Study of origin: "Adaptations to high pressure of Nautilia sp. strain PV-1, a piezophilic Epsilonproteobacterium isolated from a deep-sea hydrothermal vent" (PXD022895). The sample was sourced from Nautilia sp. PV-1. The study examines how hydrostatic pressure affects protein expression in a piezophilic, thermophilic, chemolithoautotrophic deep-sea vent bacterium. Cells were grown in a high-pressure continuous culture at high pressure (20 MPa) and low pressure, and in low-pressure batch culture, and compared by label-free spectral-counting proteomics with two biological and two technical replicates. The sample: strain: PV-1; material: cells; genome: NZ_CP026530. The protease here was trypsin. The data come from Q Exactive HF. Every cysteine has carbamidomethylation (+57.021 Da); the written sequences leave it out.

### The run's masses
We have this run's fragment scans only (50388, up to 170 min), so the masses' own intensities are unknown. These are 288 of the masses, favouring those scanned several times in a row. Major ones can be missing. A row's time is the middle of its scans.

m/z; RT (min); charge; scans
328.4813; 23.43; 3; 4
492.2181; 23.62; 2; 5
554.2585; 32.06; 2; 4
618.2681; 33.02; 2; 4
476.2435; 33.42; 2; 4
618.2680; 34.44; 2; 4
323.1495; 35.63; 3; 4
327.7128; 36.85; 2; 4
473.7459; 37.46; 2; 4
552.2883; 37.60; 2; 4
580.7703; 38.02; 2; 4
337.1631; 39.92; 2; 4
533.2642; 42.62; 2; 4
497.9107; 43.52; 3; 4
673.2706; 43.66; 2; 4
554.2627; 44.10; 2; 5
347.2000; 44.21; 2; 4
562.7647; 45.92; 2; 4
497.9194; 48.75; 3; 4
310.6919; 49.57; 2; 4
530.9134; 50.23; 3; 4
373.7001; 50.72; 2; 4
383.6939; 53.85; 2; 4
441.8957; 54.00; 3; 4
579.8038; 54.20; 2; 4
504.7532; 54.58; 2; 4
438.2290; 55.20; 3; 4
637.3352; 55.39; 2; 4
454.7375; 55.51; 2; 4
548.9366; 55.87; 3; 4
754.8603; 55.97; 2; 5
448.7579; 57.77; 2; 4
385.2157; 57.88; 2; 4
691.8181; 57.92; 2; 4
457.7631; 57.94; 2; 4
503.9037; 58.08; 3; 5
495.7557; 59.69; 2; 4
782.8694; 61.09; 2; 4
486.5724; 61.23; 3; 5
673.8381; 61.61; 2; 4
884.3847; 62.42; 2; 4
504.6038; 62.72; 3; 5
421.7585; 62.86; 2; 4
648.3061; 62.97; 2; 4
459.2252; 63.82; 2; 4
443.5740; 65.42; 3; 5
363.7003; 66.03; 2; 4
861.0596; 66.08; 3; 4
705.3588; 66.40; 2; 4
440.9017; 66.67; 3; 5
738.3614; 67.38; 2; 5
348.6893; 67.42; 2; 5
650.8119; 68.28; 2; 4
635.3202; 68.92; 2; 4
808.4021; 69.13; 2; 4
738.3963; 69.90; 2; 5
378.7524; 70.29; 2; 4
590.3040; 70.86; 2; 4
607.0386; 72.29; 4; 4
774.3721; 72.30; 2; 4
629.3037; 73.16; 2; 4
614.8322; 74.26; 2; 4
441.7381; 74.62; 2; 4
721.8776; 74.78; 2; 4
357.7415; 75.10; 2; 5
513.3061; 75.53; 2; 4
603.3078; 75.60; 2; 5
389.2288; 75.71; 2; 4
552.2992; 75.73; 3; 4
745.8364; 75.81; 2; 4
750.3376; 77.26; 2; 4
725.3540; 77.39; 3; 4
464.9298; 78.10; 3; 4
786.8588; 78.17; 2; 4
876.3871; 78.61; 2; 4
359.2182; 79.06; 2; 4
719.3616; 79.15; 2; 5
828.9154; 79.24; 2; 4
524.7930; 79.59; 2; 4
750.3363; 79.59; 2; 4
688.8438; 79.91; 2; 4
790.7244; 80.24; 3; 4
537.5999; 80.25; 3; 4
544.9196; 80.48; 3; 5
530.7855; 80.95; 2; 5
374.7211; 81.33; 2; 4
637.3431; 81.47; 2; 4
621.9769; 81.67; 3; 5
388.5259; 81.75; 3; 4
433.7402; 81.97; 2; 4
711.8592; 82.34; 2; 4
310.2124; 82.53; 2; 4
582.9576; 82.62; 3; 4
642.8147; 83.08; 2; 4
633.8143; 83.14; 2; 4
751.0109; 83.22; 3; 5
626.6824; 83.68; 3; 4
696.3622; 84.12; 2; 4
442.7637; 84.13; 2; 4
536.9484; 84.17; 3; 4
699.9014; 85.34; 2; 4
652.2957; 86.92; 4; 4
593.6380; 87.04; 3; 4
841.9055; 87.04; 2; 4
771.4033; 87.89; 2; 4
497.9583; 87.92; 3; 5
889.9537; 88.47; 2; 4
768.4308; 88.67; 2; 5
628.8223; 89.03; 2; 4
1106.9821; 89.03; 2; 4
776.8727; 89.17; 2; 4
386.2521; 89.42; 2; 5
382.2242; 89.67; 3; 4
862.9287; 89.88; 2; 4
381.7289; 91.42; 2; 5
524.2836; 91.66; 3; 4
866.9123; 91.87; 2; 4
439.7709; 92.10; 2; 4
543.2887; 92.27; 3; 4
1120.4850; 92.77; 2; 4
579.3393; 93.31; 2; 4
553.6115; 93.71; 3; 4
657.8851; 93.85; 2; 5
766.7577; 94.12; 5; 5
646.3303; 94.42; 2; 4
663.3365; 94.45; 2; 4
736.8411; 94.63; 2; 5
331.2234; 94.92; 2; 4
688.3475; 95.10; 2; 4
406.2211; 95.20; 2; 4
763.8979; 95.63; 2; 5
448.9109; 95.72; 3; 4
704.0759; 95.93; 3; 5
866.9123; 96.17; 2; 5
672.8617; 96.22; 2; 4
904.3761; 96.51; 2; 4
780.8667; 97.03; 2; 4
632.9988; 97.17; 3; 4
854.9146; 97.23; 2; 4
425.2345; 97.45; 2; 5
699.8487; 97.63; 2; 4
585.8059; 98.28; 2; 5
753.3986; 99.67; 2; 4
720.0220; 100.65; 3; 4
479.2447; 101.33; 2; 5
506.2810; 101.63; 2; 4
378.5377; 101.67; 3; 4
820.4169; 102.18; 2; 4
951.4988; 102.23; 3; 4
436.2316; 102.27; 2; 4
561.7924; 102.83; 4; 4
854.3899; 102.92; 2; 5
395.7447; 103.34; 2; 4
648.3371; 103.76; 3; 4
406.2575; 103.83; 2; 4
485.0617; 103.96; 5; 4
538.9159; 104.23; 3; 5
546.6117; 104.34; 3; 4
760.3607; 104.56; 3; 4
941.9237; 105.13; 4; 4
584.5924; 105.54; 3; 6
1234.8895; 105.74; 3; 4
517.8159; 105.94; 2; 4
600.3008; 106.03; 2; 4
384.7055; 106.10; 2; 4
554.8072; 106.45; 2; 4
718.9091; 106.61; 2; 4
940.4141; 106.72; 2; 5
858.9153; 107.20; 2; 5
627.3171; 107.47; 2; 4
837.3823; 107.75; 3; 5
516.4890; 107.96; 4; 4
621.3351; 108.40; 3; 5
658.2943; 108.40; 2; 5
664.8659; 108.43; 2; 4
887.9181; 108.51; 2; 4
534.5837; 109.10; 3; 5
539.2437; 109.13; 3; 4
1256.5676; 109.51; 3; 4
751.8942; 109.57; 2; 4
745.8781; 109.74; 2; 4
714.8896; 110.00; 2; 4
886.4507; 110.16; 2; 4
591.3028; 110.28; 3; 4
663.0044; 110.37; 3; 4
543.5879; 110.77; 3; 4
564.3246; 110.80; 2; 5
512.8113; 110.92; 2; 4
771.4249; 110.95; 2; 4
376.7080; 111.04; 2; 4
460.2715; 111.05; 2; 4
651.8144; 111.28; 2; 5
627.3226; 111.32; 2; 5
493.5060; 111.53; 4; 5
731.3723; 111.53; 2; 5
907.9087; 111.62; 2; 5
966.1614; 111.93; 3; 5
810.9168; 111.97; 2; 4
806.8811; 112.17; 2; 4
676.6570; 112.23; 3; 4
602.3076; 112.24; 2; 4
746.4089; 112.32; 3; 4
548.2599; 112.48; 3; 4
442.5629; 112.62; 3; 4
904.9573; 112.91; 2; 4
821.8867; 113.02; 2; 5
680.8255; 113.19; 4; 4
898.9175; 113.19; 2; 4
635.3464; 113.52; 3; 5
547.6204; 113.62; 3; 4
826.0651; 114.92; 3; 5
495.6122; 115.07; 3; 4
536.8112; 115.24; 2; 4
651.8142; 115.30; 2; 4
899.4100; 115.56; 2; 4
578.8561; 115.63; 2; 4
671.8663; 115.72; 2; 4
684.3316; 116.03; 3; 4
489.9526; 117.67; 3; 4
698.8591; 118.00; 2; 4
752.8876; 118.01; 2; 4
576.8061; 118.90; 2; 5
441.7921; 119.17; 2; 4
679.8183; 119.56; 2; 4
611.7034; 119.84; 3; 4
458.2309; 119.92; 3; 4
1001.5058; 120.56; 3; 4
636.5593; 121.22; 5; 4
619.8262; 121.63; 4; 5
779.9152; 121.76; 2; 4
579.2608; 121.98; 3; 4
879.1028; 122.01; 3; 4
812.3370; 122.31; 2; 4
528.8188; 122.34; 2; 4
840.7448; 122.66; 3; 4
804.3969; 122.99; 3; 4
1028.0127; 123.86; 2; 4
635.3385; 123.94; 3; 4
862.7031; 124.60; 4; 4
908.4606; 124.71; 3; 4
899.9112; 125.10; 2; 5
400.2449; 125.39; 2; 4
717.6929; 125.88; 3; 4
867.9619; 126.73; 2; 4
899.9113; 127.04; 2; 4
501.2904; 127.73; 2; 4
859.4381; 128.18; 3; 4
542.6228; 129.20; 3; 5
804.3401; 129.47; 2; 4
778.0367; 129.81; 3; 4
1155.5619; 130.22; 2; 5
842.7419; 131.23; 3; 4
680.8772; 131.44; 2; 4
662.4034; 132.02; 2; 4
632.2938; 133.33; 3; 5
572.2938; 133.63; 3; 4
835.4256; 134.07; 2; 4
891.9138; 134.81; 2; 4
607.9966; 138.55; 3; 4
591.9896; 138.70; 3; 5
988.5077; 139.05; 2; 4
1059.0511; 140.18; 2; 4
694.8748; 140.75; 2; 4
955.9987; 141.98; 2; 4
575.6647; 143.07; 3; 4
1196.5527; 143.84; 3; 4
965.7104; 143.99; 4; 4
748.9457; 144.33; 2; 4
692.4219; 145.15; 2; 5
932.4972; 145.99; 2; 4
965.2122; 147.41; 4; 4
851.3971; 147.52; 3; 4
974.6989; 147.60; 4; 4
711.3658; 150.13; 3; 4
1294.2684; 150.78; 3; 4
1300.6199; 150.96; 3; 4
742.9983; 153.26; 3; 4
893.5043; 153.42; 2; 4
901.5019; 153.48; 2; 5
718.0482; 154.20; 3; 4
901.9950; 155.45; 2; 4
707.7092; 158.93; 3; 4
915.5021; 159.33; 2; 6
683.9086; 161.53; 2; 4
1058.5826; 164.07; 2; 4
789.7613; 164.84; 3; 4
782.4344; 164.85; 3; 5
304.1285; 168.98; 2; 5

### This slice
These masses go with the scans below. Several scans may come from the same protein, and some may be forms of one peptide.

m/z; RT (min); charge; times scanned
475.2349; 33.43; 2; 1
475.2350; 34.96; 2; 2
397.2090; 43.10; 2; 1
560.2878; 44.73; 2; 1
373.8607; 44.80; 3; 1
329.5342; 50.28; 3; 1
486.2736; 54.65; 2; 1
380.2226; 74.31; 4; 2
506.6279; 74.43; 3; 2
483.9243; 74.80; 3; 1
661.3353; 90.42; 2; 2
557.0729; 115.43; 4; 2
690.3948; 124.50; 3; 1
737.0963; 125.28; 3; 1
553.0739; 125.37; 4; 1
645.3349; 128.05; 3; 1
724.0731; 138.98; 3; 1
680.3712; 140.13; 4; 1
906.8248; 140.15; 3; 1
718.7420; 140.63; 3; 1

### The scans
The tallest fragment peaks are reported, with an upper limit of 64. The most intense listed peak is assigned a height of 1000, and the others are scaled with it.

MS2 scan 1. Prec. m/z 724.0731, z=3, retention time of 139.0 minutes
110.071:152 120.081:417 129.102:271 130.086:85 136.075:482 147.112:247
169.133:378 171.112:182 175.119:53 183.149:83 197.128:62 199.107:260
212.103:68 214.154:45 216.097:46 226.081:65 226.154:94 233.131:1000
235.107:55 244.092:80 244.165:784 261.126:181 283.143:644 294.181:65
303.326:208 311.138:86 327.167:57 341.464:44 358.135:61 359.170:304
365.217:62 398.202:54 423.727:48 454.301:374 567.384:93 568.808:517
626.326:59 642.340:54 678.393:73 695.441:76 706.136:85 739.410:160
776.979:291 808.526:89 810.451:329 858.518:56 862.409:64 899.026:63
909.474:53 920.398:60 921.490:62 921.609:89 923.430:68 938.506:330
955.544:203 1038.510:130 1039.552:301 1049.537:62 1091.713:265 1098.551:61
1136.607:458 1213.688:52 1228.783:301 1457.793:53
Match: M[+15.9949]INENPNIHGLLIQLPLPK - confident, 99%
Labelled peaks:
immonium H: 110.071
y1-H2O: 129.102
y1-NH3: 130.086
y1: 147.112
b2-CH4SO: 197.128
y2-H2O: 226.154
a2: 233.131
y2: 244.165
b2: 261.126
internal-NEN: 358.135
y4: 454.301
y5: 567.384
y6: 695.441
y14++: 776.979
y7: 808.526
y8: 921.609
y17++: 955.544
y10: 1091.713
y11: 1228.783

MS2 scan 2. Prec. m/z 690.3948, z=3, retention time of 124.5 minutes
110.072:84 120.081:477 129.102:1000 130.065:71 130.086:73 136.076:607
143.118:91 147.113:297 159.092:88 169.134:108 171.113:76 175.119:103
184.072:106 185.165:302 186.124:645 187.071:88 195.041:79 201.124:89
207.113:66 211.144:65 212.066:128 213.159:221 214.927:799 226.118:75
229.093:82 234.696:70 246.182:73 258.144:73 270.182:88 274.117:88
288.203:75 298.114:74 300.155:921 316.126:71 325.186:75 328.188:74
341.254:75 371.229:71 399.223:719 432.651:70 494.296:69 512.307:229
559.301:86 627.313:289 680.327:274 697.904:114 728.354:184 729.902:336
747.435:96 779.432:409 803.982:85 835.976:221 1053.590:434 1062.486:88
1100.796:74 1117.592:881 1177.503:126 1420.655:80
Match: ADIVIVGVGKPNLITADM[+15.9949]VK - fairly confident, 90%
Labelled peaks:
y1-H2O: 129.102
y1-NH3: 130.086
y1: 147.113
b2: 187.071
y2: 246.182
internal-IVG: 270.182
b3: 300.155
internal-PNL: 325.186
internal-DIV: 328.188
a4: 371.229
b4: 399.223
b5-H2O: 494.296
b5: 512.307
y10++: 559.301
y6: 680.327
y14-CH4SO++: 697.904
y14++: 729.902
y15-CH4SO++: 747.435
y15++: 779.432
y16-CH4SO++: 803.982
y16++: 835.976
y10-CH4SO: 1053.590
y10: 1117.592

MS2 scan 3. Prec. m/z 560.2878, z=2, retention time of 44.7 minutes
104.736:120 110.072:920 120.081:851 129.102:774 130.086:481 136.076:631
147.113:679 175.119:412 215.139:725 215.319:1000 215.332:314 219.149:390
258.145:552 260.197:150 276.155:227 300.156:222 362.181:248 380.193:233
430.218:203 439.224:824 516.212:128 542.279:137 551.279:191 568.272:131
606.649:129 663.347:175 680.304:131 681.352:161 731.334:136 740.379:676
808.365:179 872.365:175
Match: EIHTSLYEK - confident, 98%
Labelled peaks:
immonium H: 110.072
y1-H2O: 129.102
y1-NH3: 130.086
immonium Y: 136.076
y1: 147.113
a2: 215.139
y2-H2O: 258.145
y2: 276.155
b3-H2O: 362.181
b3: 380.193
y7-H2O++: 430.218
y3: 439.224
p-H2O++: 551.279
b5: 568.272
b6-H2O: 663.347
b6: 681.352
y6: 740.379

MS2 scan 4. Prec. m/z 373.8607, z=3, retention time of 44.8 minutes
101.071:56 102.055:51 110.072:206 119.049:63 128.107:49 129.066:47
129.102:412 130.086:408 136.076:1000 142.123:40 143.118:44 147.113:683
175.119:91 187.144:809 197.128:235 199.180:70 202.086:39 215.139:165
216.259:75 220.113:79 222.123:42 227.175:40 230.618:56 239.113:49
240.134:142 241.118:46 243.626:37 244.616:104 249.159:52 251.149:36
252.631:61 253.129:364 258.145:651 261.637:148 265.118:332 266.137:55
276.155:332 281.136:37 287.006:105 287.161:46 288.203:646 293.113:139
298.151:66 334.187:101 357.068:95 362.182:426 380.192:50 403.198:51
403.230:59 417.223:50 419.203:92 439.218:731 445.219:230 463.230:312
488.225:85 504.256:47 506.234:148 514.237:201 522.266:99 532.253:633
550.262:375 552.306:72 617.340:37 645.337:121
The same neutral mass as scan 3, in a different charge state and at about the same time. The peaks in common include that scan's b3, y1, y2 and y3.
Match: EIHTSLYEK - confident, 99%
Labelled peaks:
a1: 102.055
immonium H: 110.072
y1-H2O: 129.102
y1-NH3: 130.086
immonium Y: 136.076
y1: 147.113
a2: 215.139
y3++: 220.113
internal-HT: 239.113
internal-IH: 251.149
y2-H2O: 258.145
internal-YE-CO: 265.118
y2: 276.155
internal-YE: 293.113
b3-H2O: 362.182
b3: 380.192
y3: 439.218
b4-H2O: 463.230
b5-H2O: 550.262
y4: 552.306

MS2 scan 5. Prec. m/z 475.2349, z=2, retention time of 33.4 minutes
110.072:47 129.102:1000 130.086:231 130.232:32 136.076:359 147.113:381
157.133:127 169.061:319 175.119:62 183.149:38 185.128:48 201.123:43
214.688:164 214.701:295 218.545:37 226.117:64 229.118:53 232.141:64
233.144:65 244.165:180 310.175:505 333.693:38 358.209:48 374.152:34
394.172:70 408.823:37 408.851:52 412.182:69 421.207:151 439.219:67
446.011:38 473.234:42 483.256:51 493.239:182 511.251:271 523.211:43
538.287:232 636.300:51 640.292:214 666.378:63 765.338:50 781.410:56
Match: IAEYDNPK - confident, 99%
Labelled peaks:
y1-H2O: 129.102
y1-NH3: 130.086
immonium Y: 136.076
y1: 147.113
a2: 157.133
b2: 185.128
y2: 244.165
y3: 358.209
y4: 473.234
y5: 636.300
y6: 765.338

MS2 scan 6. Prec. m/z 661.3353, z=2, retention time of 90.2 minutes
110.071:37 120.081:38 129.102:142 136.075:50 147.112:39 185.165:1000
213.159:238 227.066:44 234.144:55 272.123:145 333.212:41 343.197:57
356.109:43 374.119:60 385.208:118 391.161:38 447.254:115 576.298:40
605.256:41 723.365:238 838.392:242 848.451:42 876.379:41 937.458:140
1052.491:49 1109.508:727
Match: LVGDVDFENVSK - confident, 99%
Labelled peaks:
immonium F: 120.081
y1-H2O: 129.102
y1: 147.112
a2: 185.165
b2: 213.159
y2: 234.144
internal-VGD: 272.123
y3: 333.212
b4: 385.208
internal-FEN: 391.161
y4: 447.254
y5: 576.298
y6: 723.365
y7: 838.392
y8: 937.458
y9: 1052.491
y10: 1109.508

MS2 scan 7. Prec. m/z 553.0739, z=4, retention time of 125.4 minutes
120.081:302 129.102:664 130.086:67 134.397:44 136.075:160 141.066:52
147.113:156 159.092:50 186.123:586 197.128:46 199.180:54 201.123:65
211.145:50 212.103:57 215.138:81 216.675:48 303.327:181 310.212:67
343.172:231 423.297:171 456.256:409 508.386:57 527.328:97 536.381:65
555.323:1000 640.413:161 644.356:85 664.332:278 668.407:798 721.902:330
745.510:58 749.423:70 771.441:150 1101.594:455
Match: RADIVIVGVGKPNLITADMVK - fairly confident, 90%
Labelled peaks:
y1-H2O: 129.102
y1-NH3: 130.086
y1: 147.113
internal-GK: 186.123
internal-IT-H2O: 197.128
internal-PN: 212.103
internal-IT: 215.138
b3: 343.172
b4: 456.256
a5: 527.328
b5: 555.323
a6: 640.413
y6: 664.332
b6: 668.407
y14++: 721.902
y15++: 771.441
y10: 1101.594

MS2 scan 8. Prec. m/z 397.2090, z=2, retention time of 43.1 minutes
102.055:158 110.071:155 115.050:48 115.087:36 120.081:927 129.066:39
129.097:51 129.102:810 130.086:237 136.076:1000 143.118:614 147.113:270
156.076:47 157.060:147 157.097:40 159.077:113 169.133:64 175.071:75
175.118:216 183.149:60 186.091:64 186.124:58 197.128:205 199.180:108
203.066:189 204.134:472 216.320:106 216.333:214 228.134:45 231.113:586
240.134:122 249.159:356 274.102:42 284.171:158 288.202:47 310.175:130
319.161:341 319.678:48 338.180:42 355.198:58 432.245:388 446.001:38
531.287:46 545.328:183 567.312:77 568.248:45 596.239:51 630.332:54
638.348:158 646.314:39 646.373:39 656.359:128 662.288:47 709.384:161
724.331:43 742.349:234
Match: M[+15.9949]TILDGK - confident, 98%
Labelled peaks:
y1-H2O: 129.102
y1-NH3: 130.086
y1: 147.113
y2-H2O: 186.124
y2: 204.134
y3: 319.161
y4: 432.245
y5: 545.328
y6: 646.373

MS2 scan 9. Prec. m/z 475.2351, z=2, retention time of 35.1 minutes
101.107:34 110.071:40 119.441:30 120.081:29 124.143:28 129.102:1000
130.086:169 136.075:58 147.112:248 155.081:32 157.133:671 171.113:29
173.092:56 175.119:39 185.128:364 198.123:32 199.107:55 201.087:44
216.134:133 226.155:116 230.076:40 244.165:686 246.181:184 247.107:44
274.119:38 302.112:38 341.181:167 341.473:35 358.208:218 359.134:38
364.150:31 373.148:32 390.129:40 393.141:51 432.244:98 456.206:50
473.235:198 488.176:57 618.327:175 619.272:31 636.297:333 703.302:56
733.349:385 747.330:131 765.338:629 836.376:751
The same precursor as scan 5, but 2 min later. Shared peaks include scan 5's b2, y1, y2, y3, y4, y5 and y6.
Match: IAEYDNPK - confident, 99%
Labelled peaks:
immonium K: 101.107
y1-H2O: 129.102
y1-NH3: 130.086
immonium Y: 136.075
y1: 147.112
a2: 157.133
internal-AE-CO: 173.092
b2: 185.128
internal-AE: 201.087
y2-H2O: 226.155
internal-DN: 230.076
y2: 244.165
y3-NH3: 341.181
y3: 358.208
internal-AEY: 364.150
internal-YDN: 393.141
y4-NH3: 456.206
y4: 473.235
y5-NH3: 619.272
y5: 636.297
y6-H2O: 747.330
y6: 765.338
y7: 836.376

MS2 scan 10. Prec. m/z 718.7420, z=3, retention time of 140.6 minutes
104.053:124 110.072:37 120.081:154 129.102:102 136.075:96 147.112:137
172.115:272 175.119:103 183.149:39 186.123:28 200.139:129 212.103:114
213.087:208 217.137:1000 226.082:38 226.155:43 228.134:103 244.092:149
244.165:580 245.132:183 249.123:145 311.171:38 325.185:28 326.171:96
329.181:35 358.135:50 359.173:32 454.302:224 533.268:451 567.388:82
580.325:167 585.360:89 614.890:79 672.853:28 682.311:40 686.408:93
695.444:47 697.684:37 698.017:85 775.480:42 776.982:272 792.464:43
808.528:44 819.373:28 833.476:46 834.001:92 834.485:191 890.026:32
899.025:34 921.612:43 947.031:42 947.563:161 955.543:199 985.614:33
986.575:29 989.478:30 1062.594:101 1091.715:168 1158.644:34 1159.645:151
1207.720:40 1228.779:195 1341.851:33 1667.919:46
Relative to scan 1, this peptide measures about 15.99 Da lighter. Shared peaks include scan 1's y5, y6, y7, y8, y10, y11, y14++ and y17++. Moved by the same mass: scan 1's b2 to 245.132.
Match: MINENPNIHGLLIQLPLPK - confident, 99%
Labelled peaks:
immonium M: 104.053
immonium H: 110.072
y1-H2O: 129.102
y1: 147.112
internal-IN-CO: 200.139
internal-NP: 212.103
a2: 217.137
internal-NE-H2O: 226.082
y2-H2O: 226.155
internal-IN: 228.134
internal-NE: 244.092
y2: 244.165
b2: 245.132
internal-PNI: 325.185
internal-NEN: 358.135
b3: 359.173
y4: 454.302
y5: 567.388
y11++: 614.890
y6: 695.444
y14++: 776.982
y7: 808.528
y15++: 834.001
y8: 921.612
b17-H2O++: 947.031
y17++: 955.543
y10: 1091.715
y11: 1228.779
y12: 1341.851
Likely also present: EFPDLFTPEVIK (2+, m/z 717.88): y5 585.360, y6 686.408, y7 833.476, y10 1158.644

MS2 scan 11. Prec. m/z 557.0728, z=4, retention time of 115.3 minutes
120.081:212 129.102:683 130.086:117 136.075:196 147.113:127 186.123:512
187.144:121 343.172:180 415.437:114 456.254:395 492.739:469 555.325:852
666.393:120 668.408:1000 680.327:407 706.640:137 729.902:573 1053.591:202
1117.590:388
Relative to scan 7, the neutral mass is about 16.00 Da heavier. Shared peaks include scan 7's b3, b4, b5, b6 and y1. Shifted by that mass, divided by the ion's charge: that scan's y6 to 680.327, y10 to 1117.590, y14++ to 729.902.
Match: RADIVIVGVGKPNLITADM[+15.9949]VK - fairly confident, 90%
Labelled peaks:
y1-H2O: 129.102
y1-NH3: 130.086
y1: 147.113
internal-GK: 186.123
b3: 343.172
b4: 456.254
b5: 555.325
b6: 668.408
y6: 680.327
y14++: 729.902
y10-CH4SO: 1053.591
y10: 1117.590

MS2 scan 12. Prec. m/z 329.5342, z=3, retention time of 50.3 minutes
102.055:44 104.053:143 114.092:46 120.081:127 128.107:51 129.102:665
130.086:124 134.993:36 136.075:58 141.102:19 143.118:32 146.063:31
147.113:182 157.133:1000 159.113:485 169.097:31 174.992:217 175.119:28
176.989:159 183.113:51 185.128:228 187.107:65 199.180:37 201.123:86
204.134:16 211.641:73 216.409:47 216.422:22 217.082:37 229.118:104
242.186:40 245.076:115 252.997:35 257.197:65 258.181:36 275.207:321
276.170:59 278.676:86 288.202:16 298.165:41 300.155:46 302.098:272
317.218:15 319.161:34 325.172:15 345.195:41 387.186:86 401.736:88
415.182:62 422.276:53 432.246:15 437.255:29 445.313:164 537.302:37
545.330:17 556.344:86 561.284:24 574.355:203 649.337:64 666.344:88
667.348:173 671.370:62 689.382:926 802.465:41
Match: IALVAKDEK - tentative, 50%
Labelled peaks:
immonium E: 102.055
y1-H2O: 129.102
y1-NH3: 130.086
y1: 147.113
a2: 157.133
b2: 185.128
y6++: 345.195
y7++: 401.736
y8++: 437.255
y6-H2O: 671.370
y6: 689.382
y7: 802.465

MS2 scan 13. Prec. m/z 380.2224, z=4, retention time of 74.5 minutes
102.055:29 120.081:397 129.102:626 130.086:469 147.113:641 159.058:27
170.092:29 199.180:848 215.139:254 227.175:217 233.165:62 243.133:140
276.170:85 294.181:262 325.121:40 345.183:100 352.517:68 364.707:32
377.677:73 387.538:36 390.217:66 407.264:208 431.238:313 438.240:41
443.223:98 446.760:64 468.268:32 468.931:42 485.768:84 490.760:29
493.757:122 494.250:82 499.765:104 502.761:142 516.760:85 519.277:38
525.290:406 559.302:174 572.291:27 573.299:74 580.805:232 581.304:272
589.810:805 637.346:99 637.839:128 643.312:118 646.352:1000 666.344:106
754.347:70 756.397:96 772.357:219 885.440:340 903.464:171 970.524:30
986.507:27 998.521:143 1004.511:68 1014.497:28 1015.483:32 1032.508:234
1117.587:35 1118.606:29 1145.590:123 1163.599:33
Match: IILENKREDLFK - confident, 99%
Labelled peaks:
immonium E: 102.055
immonium F: 120.081
y1-H2O: 129.102
y1-NH3: 130.086
y1: 147.113
a2: 199.180
internal-LE-CO: 215.139
b2: 227.175
internal-LE: 243.133
y2-H2O: 276.170
y2: 294.181
y3: 407.264
y10+++: 431.238
y7++: 468.268
y11+++: 468.931
y8++: 525.290
y9-H2O++: 580.805
y9-H2O++ isotope: 581.304
y9++: 589.810
y10-H2O++: 637.346
y10-NH3++: 637.839
y10++: 646.352

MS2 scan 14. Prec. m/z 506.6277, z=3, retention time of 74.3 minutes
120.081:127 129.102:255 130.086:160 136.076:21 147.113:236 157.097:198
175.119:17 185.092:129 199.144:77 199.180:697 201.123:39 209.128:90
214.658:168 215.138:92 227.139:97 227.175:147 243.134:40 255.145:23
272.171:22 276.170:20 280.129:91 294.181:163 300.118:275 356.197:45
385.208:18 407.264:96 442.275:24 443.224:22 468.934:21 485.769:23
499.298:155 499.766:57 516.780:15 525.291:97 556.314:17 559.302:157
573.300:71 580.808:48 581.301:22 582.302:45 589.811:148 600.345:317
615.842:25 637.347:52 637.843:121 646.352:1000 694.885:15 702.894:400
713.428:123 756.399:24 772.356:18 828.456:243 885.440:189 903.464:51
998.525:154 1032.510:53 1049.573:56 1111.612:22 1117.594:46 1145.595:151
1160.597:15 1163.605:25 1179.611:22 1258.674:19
The same neutral mass as scan 13, in a different charge state and at about the same time. Shared peaks include scan 13's b2, y1, y2, y3, y8++, y9++, y10++ and y11+++.
Match: IILENKREDLFK - confident, 99%
Labelled peaks:
immonium F: 120.081
y1-H2O: 129.102
y1-NH3: 130.086
y1: 147.113
a2: 199.180
internal-LE-CO: 215.138
b2: 227.175
internal-LE: 243.134
y2-H2O: 276.170
y2: 294.181
y3: 407.264
y11+++: 468.934
y8-NH3++: 516.780
y8++: 525.291
b9++: 556.314
y9-H2O++: 580.808
y9-NH3++: 581.301
y9++: 589.811
y10-H2O++: 637.347
y10-NH3++: 637.843
y10++: 646.352
y11++: 702.894
y8: 1049.573
b9: 1111.612
y9-H2O: 1160.597

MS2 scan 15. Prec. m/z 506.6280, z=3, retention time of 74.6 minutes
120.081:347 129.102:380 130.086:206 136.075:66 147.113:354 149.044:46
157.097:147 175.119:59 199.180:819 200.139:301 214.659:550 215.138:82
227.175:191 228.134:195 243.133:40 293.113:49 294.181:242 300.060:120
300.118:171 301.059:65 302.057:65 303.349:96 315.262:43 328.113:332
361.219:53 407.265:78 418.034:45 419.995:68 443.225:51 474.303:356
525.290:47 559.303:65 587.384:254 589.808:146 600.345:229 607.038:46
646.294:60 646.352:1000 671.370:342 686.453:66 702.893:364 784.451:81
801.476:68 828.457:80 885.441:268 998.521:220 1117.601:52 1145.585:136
Same precursor as scan 14 and at about the same time. The peaks in common include scan 14's b2, y1, y2, y3, y8++, y9++, y10++ and y11++.
Match: IILENKREDLFK - confident, 99%
Labelled peaks:
immonium F: 120.081
y1-H2O: 129.102
y1-NH3: 130.086
y1: 147.113
a2: 199.180
internal-LE-CO: 215.138
b2: 227.175
internal-LE: 243.133
y2: 294.181
y3: 407.265
y8++: 525.290
y9++: 589.808
y10++: 646.352
y11++: 702.893

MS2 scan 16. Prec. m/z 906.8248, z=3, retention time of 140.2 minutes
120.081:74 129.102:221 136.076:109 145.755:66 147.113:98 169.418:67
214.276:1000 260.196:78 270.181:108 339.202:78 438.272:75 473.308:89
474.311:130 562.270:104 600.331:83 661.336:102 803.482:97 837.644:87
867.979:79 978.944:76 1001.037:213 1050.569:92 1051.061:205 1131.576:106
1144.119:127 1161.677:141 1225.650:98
Match: VGIYSVVHEFPESITEKELLSTIK - fairly confident, 90%
Labelled peaks:
immonium F: 120.081
a2: 129.102
immonium Y: 136.076
y1: 147.113
y2: 260.196
b3: 270.181
y7: 803.482
y15++: 867.979
y17++: 1001.037
y18++: 1050.569
b10: 1131.576
y10: 1161.677

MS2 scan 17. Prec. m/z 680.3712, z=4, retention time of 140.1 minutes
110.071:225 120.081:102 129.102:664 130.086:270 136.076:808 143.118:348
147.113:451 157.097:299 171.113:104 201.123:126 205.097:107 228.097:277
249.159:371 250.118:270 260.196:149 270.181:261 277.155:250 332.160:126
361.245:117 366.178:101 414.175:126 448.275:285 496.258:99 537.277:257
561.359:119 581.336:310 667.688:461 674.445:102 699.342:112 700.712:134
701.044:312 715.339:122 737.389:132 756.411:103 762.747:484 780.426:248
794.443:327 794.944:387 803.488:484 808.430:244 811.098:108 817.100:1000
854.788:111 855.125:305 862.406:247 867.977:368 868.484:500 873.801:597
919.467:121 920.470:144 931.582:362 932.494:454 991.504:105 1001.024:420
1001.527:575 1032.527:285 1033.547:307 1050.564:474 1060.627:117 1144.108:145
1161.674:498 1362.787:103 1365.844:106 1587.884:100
Same neutral mass as scan 16, at another charge and at about the same time. Recurring here: scan 16's b3, y1, y2, y7, y10, y15++, y17++ and y18++.
Match: VGIYSVVHEFPESITEKELLSTIK - confident, 99%
Labelled peaks:
immonium H: 110.071
immonium F: 120.081
a2: 129.102
y1-NH3: 130.086
immonium Y: 136.076
internal-GI-CO: 143.118
y1: 147.113
b2: 157.097
internal-GI: 171.113
internal-SI: 201.123
internal-IY-CO: 249.159
y2: 260.196
b3: 270.181
internal-IY: 277.155
y3: 361.245
internal-VHE: 366.178
internal-HEF: 414.175
y4: 448.275
y5: 561.359
y10++: 581.336
y17+++: 667.688
y6: 674.445
y18+++: 700.712
y18+++ isotope: 701.044
y20+++: 762.747
y14++: 794.443
y14++ isotope: 794.944
y7: 803.488
y21+++: 817.100
y22+++: 854.788
y22+++ isotope: 855.125
y15++: 867.977
y15++ isotope: 868.484
y23+++: 873.801
y8: 931.582
y16++: 932.494
y17++: 1001.024
y17++ isotope: 1001.527
y18++: 1050.564
y9: 1060.627
y10: 1161.674
y14: 1587.884

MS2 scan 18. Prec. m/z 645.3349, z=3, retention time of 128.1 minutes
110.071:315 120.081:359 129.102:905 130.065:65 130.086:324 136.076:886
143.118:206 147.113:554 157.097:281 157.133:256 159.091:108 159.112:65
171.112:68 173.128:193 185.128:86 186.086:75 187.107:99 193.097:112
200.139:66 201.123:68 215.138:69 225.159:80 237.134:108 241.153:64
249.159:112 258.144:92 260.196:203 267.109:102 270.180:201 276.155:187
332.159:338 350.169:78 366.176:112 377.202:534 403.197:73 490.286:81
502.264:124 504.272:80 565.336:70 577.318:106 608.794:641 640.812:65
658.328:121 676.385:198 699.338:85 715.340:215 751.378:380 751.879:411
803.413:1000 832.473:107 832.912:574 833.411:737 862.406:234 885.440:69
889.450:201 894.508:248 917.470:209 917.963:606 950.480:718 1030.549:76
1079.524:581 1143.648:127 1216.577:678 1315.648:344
Compared with scan 16, this peptide measures about 784.47 Da lighter. Recurring here: scan 16's b3 and y1. Shifted by that mass, divided by the ion's charge: scan 16's y10 to 377.202 (y3 here), y17++ to 608.794 (y10++ here), y18++ to 658.328 (y11++ here).
Match: VGIYSVVHEFPESITEK - confident, 99%
Labelled peaks:
immonium H: 110.071
immonium F: 120.081
a2: 129.102
y1-NH3: 130.086
immonium Y: 136.076
internal-GI-CO: 143.118
y1: 147.113
b2: 157.097
internal-SV-CO: 159.112
internal-GI: 171.112
internal-SI-CO: 173.128
internal-SV: 187.107
internal-SI: 201.123
internal-IT: 215.138
y4-NH3++: 237.134
y2-H2O: 258.144
internal-HE: 267.109
b3: 270.180
y2: 276.155
internal-YSV-H2O: 332.159
internal-YSV: 350.169
internal-VHE: 366.176
y3: 377.202
y4: 490.286
b5-H2O: 502.264
y5: 577.318
y10++: 608.794
y11++: 658.328
y13++: 751.378
y13++ isotope: 751.879
y7: 803.413
y14++: 832.912
y14++ isotope: 833.411
b16-H2O++: 885.440
y15++: 889.450
y16++: 917.963
y8: 950.480
y9: 1079.524
y10: 1216.577
y11: 1315.648

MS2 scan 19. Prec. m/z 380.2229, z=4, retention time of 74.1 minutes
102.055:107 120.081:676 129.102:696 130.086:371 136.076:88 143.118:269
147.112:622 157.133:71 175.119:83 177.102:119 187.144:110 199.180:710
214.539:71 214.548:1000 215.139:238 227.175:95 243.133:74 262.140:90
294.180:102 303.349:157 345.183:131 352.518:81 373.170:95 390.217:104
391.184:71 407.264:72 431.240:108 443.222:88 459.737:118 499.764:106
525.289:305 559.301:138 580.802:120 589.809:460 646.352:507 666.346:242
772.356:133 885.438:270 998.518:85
The same neutral mass as scan 15, in a different charge state and at about the same time. Shared peaks include scan 15's b2, y1, y2, y3, y8++, y9++ and y10++.
Match: IILENKREDLFK - confident, 99%
Labelled peaks:
immonium E: 102.055
immonium F: 120.081
y1-H2O: 129.102
y1-NH3: 130.086
y1: 147.112
a2: 199.180
internal-LE-CO: 215.139
b2: 227.175
internal-LE: 243.133
y2: 294.180
y3: 407.264
y10+++: 431.240
y8++: 525.289
y9-H2O++: 580.802
y9++: 589.809
y10++: 646.352

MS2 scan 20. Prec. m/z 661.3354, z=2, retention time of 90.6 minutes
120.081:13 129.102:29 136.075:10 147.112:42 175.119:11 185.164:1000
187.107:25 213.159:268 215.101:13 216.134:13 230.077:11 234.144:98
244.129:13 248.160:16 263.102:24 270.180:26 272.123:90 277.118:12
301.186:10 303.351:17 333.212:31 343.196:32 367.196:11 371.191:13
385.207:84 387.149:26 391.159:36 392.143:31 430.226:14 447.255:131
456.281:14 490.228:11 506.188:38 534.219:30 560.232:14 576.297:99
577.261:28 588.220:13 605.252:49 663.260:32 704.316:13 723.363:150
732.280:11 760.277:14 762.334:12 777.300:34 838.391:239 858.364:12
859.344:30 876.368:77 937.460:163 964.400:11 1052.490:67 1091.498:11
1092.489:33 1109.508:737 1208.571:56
Same precursor as scan 6 and at about the same time. Shared peaks include that scan's y3, y4, y5, y6, y7, y8, y9 and y10.
Match: LVGDVDFENVSK - confident, 99%
Labelled peaks:
immonium F: 120.081
y1-H2O: 129.102
y1: 147.112
a2: 185.164
internal-VS: 187.107
b2: 213.159
internal-DV: 215.101
y2-H2O: 216.134
y2: 234.144
internal-DF: 263.102
b3: 270.180
internal-VGD: 272.123
internal-FE: 277.118
y3: 333.212
b4-H2O: 367.196
internal-VGDV: 371.191
b4: 385.207
internal-GDVD: 387.149
internal-FEN: 391.159
internal-DFE: 392.143
y4-NH3: 430.226
y4: 447.255
internal-FENV: 490.228
internal-DFEN: 506.188
y5: 576.297
y6: 723.363
y7: 838.391
y8: 937.460
y9: 1052.490
y10-H2O: 1091.498
y10-NH3: 1092.489
y10: 1109.508
y11: 1208.571

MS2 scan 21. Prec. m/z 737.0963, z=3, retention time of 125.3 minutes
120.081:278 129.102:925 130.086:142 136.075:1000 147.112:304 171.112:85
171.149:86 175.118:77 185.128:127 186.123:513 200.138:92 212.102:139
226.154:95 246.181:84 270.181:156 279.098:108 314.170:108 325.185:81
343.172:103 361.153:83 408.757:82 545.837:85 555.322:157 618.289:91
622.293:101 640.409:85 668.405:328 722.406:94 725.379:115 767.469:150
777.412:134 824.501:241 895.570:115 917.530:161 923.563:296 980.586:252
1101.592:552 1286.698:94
Same neutral mass as scan 7, in a different charge state and at about the same time. Shared peaks include that scan's b3, b5, b6, y1 and y10.
Match: RADIVIVGVGKPNLITADMVK - confident, 99%
Labelled peaks:
y1-H2O: 129.102
y1-NH3: 130.086
y1: 147.112
y2: 246.181
internal-IVG: 270.181
internal-PNL: 325.185
b3: 343.172
b11-H2O++: 545.837
b5: 555.322
a6: 640.409
b6: 668.405
b7: 767.469
y7: 777.412
b8: 824.501
a9: 895.570
b9: 923.563
b10: 980.586
y10: 1101.592
y12: 1286.698

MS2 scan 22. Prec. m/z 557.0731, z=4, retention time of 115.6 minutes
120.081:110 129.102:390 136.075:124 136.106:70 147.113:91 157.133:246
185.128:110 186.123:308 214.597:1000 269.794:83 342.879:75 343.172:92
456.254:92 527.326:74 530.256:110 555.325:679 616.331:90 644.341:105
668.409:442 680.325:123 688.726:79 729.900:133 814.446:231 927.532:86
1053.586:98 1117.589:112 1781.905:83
The same precursor as scan 11 and at about the same time. The peaks in common include scan 11's b3, b4, b5, b6, y1, y6, y10 and y14++.
Match: RADIVIVGVGKPNLITADM[+15.9949]VK - fairly confident, 90%
Labelled peaks:
y1-H2O: 129.102
y1: 147.113
b3: 343.172
b4: 456.254
a5: 527.326
b5: 555.325
y6-CH4SO: 616.331
b6: 668.409
y6: 680.325
y14++: 729.900
y10-CH4SO: 1053.586
y10: 1117.589

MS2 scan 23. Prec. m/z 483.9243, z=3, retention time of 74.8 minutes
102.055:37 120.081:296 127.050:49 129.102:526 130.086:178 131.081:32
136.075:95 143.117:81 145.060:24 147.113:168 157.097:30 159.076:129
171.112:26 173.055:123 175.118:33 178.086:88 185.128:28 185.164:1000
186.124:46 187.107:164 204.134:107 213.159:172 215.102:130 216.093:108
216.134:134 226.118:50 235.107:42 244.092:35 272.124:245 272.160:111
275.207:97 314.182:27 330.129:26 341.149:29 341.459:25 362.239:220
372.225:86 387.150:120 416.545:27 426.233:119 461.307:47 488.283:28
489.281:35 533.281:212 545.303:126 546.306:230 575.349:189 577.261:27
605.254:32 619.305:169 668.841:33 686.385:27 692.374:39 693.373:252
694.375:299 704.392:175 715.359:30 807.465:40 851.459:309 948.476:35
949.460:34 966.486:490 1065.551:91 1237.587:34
Relative to scan 20, the neutral mass is about 128.09 Da heavier. The peaks in common include scan 20's b2 and y1. Shifted by that mass: that scan's y2 to 362.239 (y3 here), y3 to 461.307 (y4 here), y4 to 575.349 (y5 here), y5 to 704.392 (y6 here), y6 to 851.459 (y7 here).
Match: LVGDVDFENVSKK - confident, 99%
Labelled peaks:
immonium E: 102.055
immonium F: 120.081
y1-H2O: 129.102
y1-NH3: 130.086
internal-GD-CO: 145.060
y1: 147.113
internal-VG: 157.097
internal-GD: 173.055
a2: 185.164
internal-VS: 187.107
b2: 213.159
internal-DV: 215.102
internal-SK: 216.134
internal-EN: 244.092
internal-VGD: 272.124
y2: 275.207
internal-DVD: 330.129
y3: 362.239
internal-GDVD: 387.150
y7++: 426.233
y4: 461.307
y9++: 533.281
y5: 575.349
y11++: 619.305
y12++: 668.841
y6-H2O: 686.385
y6: 704.392
y7: 851.459
y8-H2O: 948.476
y8-NH3: 949.460
y8: 966.486
y9: 1065.551

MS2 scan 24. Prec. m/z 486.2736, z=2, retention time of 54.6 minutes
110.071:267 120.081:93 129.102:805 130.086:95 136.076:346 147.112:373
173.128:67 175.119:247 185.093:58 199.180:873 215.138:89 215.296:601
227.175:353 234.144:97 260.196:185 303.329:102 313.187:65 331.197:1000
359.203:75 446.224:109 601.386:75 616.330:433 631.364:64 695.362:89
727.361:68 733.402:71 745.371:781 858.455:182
Match: ILEAVDPSK - confident, 99%
Labelled peaks:
y1-H2O: 129.102
y1-NH3: 130.086
y1: 147.112
internal-PS: 185.093
a2: 199.180
b2: 227.175
y2: 234.144
y3-H2O: 313.187
y3: 331.197
y4: 446.224
y6: 616.330
y7-H2O: 727.361
y7: 745.371
y8: 858.455

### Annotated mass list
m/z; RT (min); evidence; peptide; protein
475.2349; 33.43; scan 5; IAEYDNPK; ATP synthase F1, delta subunit (B9L7Y4)
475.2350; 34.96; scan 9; IAEYDNPK; ATP synthase F1, delta subunit (B9L7Y4)
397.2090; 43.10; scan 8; M[+15.9949]TILDGK; folD
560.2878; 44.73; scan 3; EIHTSLYEK; ATP synthase F1, delta subunit (B9L7Y4)
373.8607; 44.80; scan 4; EIHTSLYEK; ATP synthase F1, delta subunit (B9L7Y4)
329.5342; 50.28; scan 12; IALVAKDEK (uncertain); ATP synthase F1, delta subunit (B9L7Y4), if the peptide is right
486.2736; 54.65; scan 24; ILEAVDPSK; folD
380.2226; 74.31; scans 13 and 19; IILENKREDLFK; ATP synthase F1, delta subunit (B9L7Y4)
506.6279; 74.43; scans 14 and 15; IILENKREDLFK; ATP synthase F1, delta subunit (B9L7Y4)
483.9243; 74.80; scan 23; LVGDVDFENVSKK; folD
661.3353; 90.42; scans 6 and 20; LVGDVDFENVSK; folD
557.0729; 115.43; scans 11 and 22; RADIVIVGVGKPNLITADM[+15.9949]VK; folD
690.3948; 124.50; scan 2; ADIVIVGVGKPNLITADM[+15.9949]VK; folD
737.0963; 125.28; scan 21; RADIVIVGVGKPNLITADMVK; folD
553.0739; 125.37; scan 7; RADIVIVGVGKPNLITADMVK; folD
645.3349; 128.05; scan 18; VGIYSVVHEFPESITEK; folD
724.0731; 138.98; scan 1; M[+15.9949]INENPNIHGLLIQLPLPK; folD
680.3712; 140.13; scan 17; VGIYSVVHEFPESITEKELLSTIK; folD
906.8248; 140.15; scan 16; VGIYSVVHEFPESITEKELLSTIK; folD
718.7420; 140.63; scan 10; MINENPNIHGLLIQLPLPK; folD

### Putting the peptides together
- Scans 1, 2, 6, 7, 8, 10, 11, 16, 17, 18, 20, 21, 22, 23 and 24: 9 peptides of Bifunctional protein FolD (folD, B9L952, Nautilia profundicola). These scans cover residues 1-7, 58-100, 107-115, 199-219 and 237-249 of its 284 residues.
- Scans 3, 4, 5, 9, 13, 14, 15 and 19: 3 peptides of ATP synthase F1, delta subunit (NAMH_0319, B9L7Y4, Nautilia profundicola). These scans cover residues 59-66 and 73-93 of its 171 residues. Scan 12 may belong here too.